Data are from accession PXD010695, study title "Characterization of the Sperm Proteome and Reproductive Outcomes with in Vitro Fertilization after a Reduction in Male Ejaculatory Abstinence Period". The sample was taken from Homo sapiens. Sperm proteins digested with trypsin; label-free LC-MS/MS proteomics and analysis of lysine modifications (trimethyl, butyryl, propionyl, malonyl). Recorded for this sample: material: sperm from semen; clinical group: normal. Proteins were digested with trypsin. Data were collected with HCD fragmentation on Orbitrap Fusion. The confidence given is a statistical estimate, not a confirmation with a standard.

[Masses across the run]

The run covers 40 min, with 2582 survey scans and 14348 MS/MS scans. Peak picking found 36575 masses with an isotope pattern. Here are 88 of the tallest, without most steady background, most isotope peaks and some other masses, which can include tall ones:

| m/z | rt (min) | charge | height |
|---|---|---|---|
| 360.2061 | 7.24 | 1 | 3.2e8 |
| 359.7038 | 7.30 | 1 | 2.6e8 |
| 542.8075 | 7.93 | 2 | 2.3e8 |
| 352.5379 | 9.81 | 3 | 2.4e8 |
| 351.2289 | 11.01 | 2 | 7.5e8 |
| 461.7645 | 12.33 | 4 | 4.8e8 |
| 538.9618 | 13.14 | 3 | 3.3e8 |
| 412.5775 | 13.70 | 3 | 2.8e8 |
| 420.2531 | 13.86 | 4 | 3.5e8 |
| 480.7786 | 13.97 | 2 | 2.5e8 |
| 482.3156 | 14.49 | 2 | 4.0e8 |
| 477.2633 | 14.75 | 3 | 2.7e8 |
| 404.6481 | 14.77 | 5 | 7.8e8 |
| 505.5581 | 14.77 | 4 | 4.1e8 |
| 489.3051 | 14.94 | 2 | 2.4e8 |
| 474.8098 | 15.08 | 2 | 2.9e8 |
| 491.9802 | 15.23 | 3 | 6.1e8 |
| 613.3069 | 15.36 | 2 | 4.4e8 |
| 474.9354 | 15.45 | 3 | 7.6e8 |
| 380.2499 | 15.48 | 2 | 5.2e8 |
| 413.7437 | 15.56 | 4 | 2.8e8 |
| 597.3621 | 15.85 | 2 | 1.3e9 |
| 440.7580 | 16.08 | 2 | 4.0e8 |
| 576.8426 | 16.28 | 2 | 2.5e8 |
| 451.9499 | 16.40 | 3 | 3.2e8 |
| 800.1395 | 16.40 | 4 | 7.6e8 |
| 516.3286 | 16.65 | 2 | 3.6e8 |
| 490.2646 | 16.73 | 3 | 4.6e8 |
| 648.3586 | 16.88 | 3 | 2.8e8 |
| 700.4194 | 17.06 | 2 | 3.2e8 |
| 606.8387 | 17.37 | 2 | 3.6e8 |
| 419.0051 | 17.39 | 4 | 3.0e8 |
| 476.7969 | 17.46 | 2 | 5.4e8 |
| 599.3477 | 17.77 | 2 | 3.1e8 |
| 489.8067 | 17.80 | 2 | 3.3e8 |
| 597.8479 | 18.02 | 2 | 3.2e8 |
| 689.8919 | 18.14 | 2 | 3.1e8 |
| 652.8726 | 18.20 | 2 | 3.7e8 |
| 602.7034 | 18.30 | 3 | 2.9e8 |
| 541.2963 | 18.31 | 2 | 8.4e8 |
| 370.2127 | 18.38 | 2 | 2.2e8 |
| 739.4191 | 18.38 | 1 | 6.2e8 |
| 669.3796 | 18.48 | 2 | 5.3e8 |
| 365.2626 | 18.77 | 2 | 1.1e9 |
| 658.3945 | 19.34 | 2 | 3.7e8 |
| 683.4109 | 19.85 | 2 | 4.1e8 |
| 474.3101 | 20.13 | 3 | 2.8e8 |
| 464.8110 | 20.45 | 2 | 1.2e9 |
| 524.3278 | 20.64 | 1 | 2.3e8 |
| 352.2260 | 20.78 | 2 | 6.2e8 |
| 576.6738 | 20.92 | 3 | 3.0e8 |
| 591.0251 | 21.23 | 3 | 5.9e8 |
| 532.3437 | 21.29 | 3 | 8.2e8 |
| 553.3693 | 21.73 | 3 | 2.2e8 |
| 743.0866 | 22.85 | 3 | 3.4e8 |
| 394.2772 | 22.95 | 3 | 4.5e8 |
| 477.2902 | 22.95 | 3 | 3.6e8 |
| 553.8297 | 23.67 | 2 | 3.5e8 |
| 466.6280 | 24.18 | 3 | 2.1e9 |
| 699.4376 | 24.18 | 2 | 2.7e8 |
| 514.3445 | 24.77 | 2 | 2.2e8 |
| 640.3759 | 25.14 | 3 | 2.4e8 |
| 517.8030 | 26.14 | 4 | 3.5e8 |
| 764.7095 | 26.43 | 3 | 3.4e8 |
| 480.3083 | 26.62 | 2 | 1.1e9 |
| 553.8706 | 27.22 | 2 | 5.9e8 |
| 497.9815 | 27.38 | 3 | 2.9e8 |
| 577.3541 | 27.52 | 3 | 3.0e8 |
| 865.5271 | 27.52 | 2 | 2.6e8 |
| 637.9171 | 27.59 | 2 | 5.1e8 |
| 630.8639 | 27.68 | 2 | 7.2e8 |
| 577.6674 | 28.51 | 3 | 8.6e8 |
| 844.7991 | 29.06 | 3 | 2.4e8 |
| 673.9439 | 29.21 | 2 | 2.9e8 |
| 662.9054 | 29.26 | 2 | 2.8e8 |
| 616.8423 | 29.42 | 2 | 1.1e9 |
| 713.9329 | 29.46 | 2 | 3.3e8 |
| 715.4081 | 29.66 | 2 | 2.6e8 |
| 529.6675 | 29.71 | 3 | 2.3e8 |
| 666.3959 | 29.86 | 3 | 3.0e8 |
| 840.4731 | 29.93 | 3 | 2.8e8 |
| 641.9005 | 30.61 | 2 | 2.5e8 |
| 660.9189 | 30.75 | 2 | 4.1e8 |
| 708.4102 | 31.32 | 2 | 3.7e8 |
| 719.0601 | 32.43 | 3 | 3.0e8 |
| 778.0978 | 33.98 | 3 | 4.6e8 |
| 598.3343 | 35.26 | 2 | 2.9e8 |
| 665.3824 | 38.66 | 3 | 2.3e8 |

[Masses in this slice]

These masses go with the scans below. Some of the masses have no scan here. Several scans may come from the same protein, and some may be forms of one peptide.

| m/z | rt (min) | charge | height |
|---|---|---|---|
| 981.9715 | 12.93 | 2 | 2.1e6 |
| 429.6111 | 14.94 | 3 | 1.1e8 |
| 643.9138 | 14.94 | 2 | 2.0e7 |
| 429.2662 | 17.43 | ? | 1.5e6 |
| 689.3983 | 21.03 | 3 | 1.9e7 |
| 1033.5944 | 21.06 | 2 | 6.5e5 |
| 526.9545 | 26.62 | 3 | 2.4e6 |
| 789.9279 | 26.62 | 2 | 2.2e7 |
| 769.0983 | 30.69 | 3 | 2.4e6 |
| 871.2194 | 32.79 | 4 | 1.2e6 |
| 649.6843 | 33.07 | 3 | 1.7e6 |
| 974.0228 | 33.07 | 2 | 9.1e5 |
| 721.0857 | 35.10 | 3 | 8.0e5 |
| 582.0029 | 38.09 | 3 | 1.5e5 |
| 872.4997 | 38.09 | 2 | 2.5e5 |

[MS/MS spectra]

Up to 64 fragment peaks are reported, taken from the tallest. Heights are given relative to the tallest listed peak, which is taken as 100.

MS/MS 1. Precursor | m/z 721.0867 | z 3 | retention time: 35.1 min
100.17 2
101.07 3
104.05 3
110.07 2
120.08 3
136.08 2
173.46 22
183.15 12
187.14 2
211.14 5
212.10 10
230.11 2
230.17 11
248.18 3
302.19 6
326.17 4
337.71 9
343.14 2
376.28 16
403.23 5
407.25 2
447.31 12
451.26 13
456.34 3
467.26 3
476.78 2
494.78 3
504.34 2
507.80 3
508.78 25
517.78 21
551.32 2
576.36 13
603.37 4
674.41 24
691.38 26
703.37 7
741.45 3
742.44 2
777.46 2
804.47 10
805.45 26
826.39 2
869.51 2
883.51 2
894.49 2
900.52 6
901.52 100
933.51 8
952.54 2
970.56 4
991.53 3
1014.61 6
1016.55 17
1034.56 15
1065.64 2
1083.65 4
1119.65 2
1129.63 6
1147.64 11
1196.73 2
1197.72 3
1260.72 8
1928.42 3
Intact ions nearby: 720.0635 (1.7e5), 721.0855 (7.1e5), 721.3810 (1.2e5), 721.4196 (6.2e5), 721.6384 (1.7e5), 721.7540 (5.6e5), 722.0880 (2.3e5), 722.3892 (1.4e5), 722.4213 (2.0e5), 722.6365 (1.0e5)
Ranking:
  [TMT6plex]-LIM[Oxidation]AMQTLIPIDEAK[TMT6plex] [confident, 99%]
Source protein: Importin-4 (IPO4, Q8TEX9)
Explained peaks:
901.52,y6
805.45,b5
691.38,y4
674.41,b4
1016.55,b7-H2O
376.28,y1
1034.56,b7
451.26,y6++
576.36,y3
183.15,IP-CO internal
447.31,y2
230.17,whole tag
1147.64,b8
212.10,QT-H2O internal
804.47,y5
933.51,b6
1260.72,b9
1014.61,y7
1129.63,b8-H2O
211.14,IP internal
603.37,b3
970.56,b7-CH4SO
326.17,PID internal
1083.65,b8-CH4SO
104.05,imm. M
1197.72,b9-CH4SO iso1
456.34,b2
101.07,imm. Q
507.80,y7++
741.45,b5-CH4SO
883.51,y6-H2O
1196.73,b9-CH4SO
1119.65,a8
230.11,QT internal
869.51,b6-CH4SO

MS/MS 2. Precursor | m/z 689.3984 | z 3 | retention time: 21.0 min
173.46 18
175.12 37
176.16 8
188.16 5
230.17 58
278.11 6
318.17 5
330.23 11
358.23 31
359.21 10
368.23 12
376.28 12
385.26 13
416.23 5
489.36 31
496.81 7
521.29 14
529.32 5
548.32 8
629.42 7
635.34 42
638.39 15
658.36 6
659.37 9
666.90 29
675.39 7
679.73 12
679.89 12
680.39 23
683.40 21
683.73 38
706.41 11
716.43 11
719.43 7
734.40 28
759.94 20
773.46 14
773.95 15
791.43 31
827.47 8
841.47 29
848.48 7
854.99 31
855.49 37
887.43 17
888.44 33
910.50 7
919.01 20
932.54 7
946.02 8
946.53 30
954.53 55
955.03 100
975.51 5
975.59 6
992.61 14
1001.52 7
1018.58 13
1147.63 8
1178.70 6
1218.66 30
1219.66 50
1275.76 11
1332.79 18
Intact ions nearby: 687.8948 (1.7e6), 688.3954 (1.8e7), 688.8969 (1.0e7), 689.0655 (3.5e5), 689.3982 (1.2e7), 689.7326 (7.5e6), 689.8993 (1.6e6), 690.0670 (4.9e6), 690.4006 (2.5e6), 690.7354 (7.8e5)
Ranking:
  [TMT6plex]-QYNVGPSVSK[TMT6plex]YPLR [confident, 99%]
Source protein: Fibronectin (FN1, P02751)
Explained peaks:
230.17,whole tag
635.34,b3
683.73,p-NH3+++
855.49,y13++ iso1
175.12,y1
358.23,b1
791.43,b5
854.99,y13++
946.53,b13++
841.47,b11++
666.90,y10++
734.40,b4
683.40,p-H2O+++
759.94,b10++
1332.79,y10
638.39,y9++
773.95,y12++ iso1
992.61,y6
773.46,y12++
521.29,b2
385.26,y3
368.23,y3-NH3
1275.76,y9
706.41,a4
330.23,a1
716.43,y11++
548.32,y4
496.81,y6++
278.11,YN internal
975.59,y6-NH3
975.51,b7

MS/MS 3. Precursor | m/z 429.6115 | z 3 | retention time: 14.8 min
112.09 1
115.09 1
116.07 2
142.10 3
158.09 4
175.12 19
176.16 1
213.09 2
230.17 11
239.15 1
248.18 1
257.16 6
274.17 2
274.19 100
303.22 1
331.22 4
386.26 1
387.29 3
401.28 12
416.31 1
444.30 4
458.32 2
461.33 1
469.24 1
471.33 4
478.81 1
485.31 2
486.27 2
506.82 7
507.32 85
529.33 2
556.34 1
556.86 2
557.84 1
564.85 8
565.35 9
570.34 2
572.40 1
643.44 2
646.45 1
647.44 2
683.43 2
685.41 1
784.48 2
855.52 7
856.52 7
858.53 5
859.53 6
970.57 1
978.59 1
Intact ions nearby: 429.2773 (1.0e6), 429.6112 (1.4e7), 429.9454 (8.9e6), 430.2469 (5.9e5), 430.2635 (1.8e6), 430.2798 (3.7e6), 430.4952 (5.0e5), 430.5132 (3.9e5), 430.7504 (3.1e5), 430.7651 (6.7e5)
Ranking:
  [TMT6plex]-TIK[TMT6plex]PDVR [confident, 98%]
Source protein: Fibronectin (FN1, P02751)
Explained peaks:
274.19,y2
507.32,b5++
175.12,y1
401.28,b3++
230.17,whole tag
257.16,y2-NH3
331.22,b1
158.09,y1-NH3
444.30,b2
486.27,y4
213.09,PD internal
683.43,IK[TMT6plex]PD internal
570.34,K[TMT6plex]PD internal
556.86,b6++
112.09,imm. R-NH3
469.24,y4-NH3
303.22,a1
478.81,y6++
416.31,a2

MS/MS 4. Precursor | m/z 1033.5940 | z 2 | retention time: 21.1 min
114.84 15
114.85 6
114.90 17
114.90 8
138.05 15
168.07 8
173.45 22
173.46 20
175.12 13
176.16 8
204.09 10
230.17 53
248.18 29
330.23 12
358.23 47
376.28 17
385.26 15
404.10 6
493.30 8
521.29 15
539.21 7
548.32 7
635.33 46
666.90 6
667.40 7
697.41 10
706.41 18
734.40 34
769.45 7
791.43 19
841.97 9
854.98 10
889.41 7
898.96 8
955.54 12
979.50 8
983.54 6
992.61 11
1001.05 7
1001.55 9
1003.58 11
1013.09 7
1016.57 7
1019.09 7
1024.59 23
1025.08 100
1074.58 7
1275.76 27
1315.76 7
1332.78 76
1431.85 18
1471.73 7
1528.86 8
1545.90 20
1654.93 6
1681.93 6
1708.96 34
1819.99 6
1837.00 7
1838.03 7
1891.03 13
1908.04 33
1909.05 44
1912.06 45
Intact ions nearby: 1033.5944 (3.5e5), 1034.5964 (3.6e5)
The same neutral mass as scan 2, at another charge and at about the same time. Recurring here: scan 2's y1, y3, y4, y6, y9, y10, y10++ and y13++.
Ranking:
  [TMT6plex]-QYNVGPSVSK[TMT6plex]YPLR [confident, 99%]
Source protein: Fibronectin (FN1, P02751)
Explained peaks:
1025.08,p-NH3++
1332.78,y10
230.17,whole tag
358.23,b1
635.33,b3
1708.96,y13
734.40,b4
1275.76,y9
1024.59,p-H2O++
1545.90,y12
791.43,b5
1431.85,y11
706.41,a4
385.26,y3
521.29,b2
175.12,y1
330.23,a1
992.61,y6
854.98,y13++
1528.86,y12-NH3
493.30,a2
1315.76,y10-NH3
548.32,y4
667.40,y10++ iso1
1074.58,b8
1681.93,b11
666.90,y10++

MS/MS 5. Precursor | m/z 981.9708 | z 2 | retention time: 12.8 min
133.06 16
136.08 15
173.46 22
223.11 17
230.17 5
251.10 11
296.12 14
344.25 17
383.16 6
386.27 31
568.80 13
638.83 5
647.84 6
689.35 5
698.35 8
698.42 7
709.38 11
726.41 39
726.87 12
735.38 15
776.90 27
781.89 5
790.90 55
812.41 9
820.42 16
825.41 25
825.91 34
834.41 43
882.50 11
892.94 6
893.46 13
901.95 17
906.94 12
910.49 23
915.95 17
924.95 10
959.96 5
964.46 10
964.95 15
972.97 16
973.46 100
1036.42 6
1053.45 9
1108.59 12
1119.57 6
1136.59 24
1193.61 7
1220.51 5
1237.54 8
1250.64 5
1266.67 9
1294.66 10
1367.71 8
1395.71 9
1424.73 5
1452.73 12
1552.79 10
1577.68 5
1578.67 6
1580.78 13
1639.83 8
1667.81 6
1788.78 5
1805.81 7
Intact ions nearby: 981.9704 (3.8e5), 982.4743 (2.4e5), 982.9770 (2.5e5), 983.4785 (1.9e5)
Ranking:
  [TMT6plex]-RPGGEPSPEGTTGQSYN [confident, 99%]
Source protein: Fibronectin (FN1, P02751)
Explained peaks:
973.46,p-NH3++
790.90,b14++
834.41,b15++
726.41,b5
825.91,b15-H2O++ iso1
386.27,b1
825.41,b15-H2O++
1136.59,b9
910.49,b7
223.11,SY-CO internal
915.95,b16++
972.97,p-H2O++
133.06,y1
136.08,imm. Y
296.12,y2
568.80,b9++
1580.78,b14
1452.73,b13
906.94,b16-H2O++
1108.59,a9
726.87,b13++
709.38,b5-NH3
251.10,SY internal
882.50,a7
1294.66,b11
1552.79,a14
1395.71,b12
1053.45,y10
1266.67,a11
1237.54,y12
698.35,b12++
1367.71,a12
1639.83,a15
1193.61,b10
698.42,a5
647.84,b11++
1578.67,y16 iso1
383.16,y3
1036.42,y10-NH3
1119.57,b9-NH3
1667.81,b15
638.83,b11-H2O++
689.35,b12-H2O++
1220.51,y12-NH3
1424.73,a13
1577.68,y16
230.17,whole tag
781.89,b14-H2O++

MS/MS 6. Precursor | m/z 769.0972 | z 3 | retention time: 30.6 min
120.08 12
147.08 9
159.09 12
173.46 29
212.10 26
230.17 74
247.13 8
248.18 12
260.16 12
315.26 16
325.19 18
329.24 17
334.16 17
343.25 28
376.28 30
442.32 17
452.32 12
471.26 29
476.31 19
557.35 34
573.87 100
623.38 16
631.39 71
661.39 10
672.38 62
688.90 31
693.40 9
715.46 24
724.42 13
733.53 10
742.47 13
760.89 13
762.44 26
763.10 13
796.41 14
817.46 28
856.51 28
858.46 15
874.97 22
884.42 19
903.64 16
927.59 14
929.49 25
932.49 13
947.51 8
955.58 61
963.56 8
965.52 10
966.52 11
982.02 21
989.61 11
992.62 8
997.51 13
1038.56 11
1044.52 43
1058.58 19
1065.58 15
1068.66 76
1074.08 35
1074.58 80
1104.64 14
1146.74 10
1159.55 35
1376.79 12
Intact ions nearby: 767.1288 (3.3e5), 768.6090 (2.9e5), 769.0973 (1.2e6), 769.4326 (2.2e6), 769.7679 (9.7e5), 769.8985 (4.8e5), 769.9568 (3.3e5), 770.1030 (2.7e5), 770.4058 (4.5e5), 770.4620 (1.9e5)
Ranking:
  [TMT6plex]-IVDDWAN[Deamidated]DGWGLK[TMT6plex]K[TMT6plex] [confident, 99%]
Source protein: Calnexin (CANX, P27824)
Explained peaks:
573.87,y6++
230.17,whole tag
631.39,y7++
672.38,b4
1044.52,b7
1159.55,b8
557.35,b3
688.90,y8++
376.28,y1
817.46,y10++
343.25,b1
929.49,b6
874.97,y11++
982.02,y13++
442.32,b2
903.64,y4
315.26,a1
858.46,b5
763.10,p-H2O+++
724.42,y9++
932.49,y12++
452.32,y4++
159.09,imm. W
1376.79,y8
1146.74,y6
733.53,y2

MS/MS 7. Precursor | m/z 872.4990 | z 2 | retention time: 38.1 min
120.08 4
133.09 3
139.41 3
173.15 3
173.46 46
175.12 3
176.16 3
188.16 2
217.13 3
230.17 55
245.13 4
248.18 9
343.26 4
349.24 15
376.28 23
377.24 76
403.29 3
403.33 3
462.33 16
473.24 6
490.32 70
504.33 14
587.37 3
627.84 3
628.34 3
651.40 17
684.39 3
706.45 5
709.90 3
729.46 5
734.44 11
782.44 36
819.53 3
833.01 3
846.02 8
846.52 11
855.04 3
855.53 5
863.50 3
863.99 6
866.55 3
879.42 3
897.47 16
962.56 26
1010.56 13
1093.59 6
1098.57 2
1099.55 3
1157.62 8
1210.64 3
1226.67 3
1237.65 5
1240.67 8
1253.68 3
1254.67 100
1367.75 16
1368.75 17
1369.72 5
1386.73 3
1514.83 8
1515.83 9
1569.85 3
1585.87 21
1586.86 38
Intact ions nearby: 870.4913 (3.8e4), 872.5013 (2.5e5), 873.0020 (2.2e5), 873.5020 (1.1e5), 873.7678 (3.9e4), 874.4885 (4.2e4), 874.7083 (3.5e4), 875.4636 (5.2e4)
Ranking:
  [TMT6plex]-FLPFLDMFQK[TMT6plex] [confident, 99%]
Source protein: VPS35 endosomal protein-sorting factor-like (VPS35L, Q7Z3J2)
Explained peaks:
1254.67,y8
377.24,b1
490.32,b2
230.17,whole tag
782.44,y4
962.56,b6
376.28,y1
1368.75,y9 iso1
651.40,y3
462.33,a2
897.47,y5
1367.75,y9
349.24,a1
504.33,y2
1010.56,y6
734.44,b4
1157.62,y7
1240.67,b8
1093.59,b7
473.24,PFLD internal
863.99,p-NH3++
1237.65,y8-NH3
706.45,a4
245.13,PF internal
120.08,imm. F
628.34,y8++ iso1
587.37,b3
627.84,y8++
217.13,PF-CO internal
684.39,y9++
863.50,p-H2O++

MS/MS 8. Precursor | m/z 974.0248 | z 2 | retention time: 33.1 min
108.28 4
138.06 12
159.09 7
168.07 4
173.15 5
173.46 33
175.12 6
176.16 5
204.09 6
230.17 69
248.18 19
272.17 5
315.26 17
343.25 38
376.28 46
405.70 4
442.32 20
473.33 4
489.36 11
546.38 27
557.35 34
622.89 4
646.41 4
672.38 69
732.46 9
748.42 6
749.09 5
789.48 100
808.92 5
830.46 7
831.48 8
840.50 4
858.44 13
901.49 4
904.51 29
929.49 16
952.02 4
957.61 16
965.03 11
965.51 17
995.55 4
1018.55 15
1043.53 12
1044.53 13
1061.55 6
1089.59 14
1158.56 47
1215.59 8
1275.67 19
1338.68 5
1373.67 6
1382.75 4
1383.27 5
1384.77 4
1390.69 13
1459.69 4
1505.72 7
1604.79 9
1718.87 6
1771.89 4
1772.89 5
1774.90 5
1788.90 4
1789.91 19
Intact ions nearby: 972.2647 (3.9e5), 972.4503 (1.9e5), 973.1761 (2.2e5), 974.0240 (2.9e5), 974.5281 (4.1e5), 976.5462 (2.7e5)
Against scan 6, this peptide measures about 358.23 Da lighter. Shared peaks include that scan's b1, b2, b3, b4, b6 and y1. Shifted by that mass: that scan's y8 to 1018.55 (y7 here).
Ranking:
  [TMT6plex]-IVDDWANDGWGLK[TMT6plex] [confident, 99%]
Source protein: Calnexin (CANX, P27824)
Explained peaks:
789.48,y5
672.38,b4
230.17,whole tag
1158.56,b8
376.28,y1
343.25,b1
557.35,b3
904.51,y6
546.38,y3
442.32,b2
1275.67,y9
315.26,a1
965.51,p-NH3++
929.49,b6
1018.55,y7
1089.59,y8
1390.69,y10
1044.53,b7 iso1
1043.53,b7
489.36,y2
965.03,p-H2O++
1604.79,y12
732.46,y4
1215.59,b9
1505.72,y11
159.09,imm. W
1373.67,y10-NH3

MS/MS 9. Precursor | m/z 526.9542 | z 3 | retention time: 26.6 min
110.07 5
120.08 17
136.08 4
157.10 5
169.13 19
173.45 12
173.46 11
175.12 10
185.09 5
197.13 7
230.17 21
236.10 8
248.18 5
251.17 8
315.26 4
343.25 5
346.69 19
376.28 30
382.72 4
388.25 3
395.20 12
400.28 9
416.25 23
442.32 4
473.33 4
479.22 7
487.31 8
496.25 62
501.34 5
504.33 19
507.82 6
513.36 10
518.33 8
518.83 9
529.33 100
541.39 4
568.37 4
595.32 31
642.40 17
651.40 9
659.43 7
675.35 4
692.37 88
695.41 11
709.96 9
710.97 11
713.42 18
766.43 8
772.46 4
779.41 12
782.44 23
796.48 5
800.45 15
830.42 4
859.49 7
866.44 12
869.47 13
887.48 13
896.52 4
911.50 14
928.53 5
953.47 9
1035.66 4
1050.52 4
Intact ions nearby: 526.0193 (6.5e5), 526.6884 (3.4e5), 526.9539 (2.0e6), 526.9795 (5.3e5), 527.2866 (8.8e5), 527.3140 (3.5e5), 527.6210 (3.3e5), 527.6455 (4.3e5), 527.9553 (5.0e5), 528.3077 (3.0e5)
Ranking:
  [TMT6plex]-WLPSSSPVTGYR [confident, 99%]
Source protein: Fibronectin (FN1, P02751)
Explained peaks:
529.33,b2
692.37,y6
496.25,y4
595.32,y5
782.44,b5-H2O
416.25,b1
230.17,whole tag
169.13,PV-CO internal
346.69,y6++
713.42,b4
800.45,b5
869.47,b6-H2O
887.48,b6
779.41,y7
866.44,y8
395.20,y3
695.41,b4-H2O
175.12,y1
953.47,y9
479.22,y4-NH3
197.13,PV internal
859.49,a6
501.34,a2
185.09,PS internal
157.10,PS-CO internal
1050.52,y10
136.08,imm. Y
772.46,a5
675.35,y6-NH3
388.25,a1

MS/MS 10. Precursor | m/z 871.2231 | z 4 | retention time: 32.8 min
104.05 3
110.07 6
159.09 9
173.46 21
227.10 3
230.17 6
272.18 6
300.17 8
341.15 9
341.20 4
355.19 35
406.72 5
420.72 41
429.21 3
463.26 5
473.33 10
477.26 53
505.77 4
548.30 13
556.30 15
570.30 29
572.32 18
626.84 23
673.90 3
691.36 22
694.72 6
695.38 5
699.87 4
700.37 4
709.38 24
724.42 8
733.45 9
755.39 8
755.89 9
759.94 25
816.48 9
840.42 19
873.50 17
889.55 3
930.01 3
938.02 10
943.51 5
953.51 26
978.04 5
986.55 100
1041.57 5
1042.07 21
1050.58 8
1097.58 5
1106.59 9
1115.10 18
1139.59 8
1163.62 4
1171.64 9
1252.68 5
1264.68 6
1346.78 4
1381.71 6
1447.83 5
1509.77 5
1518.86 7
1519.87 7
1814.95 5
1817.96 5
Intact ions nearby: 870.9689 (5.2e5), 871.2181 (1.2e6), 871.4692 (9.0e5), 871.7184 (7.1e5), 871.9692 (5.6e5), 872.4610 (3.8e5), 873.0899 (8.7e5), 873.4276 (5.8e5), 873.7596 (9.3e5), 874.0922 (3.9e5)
Ranking:
  [TMT6plex]-NIDHMLWLEQPENIATC[Carbamidomethyl]IALRPYPK[TMT6plex] as its M+1 isotope [confident, 99%]
Source protein: Putative peptidyl-tRNA hydrolase PTRHD1 (PTRHD1, Q6GMV3)
Explained peaks:
986.55,y15++
477.26,b6++
420.72,b5++
355.19,b4++
570.30,b7++
953.51,b6
759.94,y11++
709.38,b4
626.84,b8++
691.36,b9++
1042.07,y16-NH3++
840.42,b5
572.32,b3
1115.10,y17++
873.50,y13++
473.33,y2
938.02,y14++
733.45,y4
1171.64,y18++
341.15,PEN internal
159.09,imm. W
1106.59,y17-NH3++
755.89,b10++ iso1
816.48,y12++
724.42,y10++
755.39,b10++
1050.58,y16++
300.17,LW internal
1139.59,b7
1519.87,y11 iso1
1518.86,y11
230.17,whole tag
1381.71,b9
272.18,LW-CO internal
110.07,imm. H
1264.68,y19++
978.04,y15-NH3++
1252.68,b8
1447.83,y10
1041.57,y16-H2O++
1509.77,b10
1346.78,y9
889.55,y5
673.90,y9++
104.05,imm. M
429.21,WLE internal
227.10,PE internal

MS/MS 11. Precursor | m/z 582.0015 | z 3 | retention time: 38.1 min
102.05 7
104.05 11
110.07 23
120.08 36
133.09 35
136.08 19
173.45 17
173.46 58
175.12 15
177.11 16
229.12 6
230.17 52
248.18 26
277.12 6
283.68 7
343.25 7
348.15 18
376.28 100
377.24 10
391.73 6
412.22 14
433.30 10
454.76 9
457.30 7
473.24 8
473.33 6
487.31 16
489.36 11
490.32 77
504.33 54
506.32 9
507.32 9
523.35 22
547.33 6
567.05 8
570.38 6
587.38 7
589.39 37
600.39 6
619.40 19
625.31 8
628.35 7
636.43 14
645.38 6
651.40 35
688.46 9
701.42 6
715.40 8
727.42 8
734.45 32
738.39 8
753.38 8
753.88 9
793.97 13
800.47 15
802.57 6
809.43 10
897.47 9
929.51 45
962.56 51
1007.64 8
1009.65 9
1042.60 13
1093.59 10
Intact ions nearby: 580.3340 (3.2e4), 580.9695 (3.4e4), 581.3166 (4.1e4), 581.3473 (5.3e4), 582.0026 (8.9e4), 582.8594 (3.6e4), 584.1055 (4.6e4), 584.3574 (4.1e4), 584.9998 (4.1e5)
The same neutral mass as scan 7, at another charge and at about the same time. Shared peaks include scan 7's b3, b4, b6, b7, y1, y2, y3 and y5.
Ranking:
  [TMT6plex]-FLPFLDMFQK[TMT6plex] [confident, 99%]
Source protein: VPS35 endosomal protein-sorting factor-like (VPS35L, Q7Z3J2)
Explained peaks:
376.28,y1
490.32,b2
504.33,y2
230.17,whole tag
962.56,b6
120.08,imm. F
651.40,y3
734.45,b4
487.31,y2-NH3
104.05,imm. M
377.24,b1
1093.59,b7
897.47,y5
473.24,PFLD internal
587.38,b3

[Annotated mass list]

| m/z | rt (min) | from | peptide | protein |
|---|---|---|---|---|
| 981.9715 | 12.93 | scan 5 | [TMT6plex]-RPGGEPSPEGTTGQSYN | FN1 |
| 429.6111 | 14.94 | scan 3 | [TMT6plex]-TIK[TMT6plex]PDVR | FN1 |
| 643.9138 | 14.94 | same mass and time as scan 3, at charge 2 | [TMT6plex]-TIK[TMT6plex]PDVR | FN1 |
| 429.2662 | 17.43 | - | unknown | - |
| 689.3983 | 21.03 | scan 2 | [TMT6plex]-QYNVGPSVSK[TMT6plex]YPLR | FN1 |
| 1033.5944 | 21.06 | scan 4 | [TMT6plex]-QYNVGPSVSK[TMT6plex]YPLR | FN1 |
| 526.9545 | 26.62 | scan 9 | [TMT6plex]-WLPSSSPVTGYR | FN1 |
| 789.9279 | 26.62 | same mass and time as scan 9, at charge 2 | [TMT6plex]-WLPSSSPVTGYR | FN1 |
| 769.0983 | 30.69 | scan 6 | [TMT6plex]-IVDDWAN[Deamidated]DGWGLK[TMT6plex]K[TMT6plex] | CANX |
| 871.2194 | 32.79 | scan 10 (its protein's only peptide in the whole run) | [TMT6plex]-NIDHMLWLEQPENIATC[Carbamidomethyl]IALRPYPK[TMT6plex] as its M+1 isotope | PTRHD1 (rests on one peptide) |
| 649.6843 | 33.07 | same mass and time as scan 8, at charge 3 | [TMT6plex]-IVDDWANDGWGLK[TMT6plex] | CANX |
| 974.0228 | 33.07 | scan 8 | [TMT6plex]-IVDDWANDGWGLK[TMT6plex] | CANX |
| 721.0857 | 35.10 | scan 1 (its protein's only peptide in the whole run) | [TMT6plex]-LIM[Oxidation]AMQTLIPIDEAK[TMT6plex] | IPO4 (rests on one peptide) |
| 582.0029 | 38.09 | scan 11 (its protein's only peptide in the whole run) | [TMT6plex]-FLPFLDMFQK[TMT6plex] | VPS35L (rests on one peptide) |
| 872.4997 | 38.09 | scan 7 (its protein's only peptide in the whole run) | [TMT6plex]-FLPFLDMFQK[TMT6plex] | VPS35L (rests on one peptide) |

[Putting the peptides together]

- Scans 2, 3, 4, 5 and 9: 4 peptides of Fibronectin (FN1, P02751). These scans cover residues 1041-1054, 1653-1664, 1951-1957 and 2426-2442 of its 2477 residues.
- Scans 6 and 8: 2 peptides of Calnexin (CANX, P27824). These scans cover residues 446-459 of its 592 residues.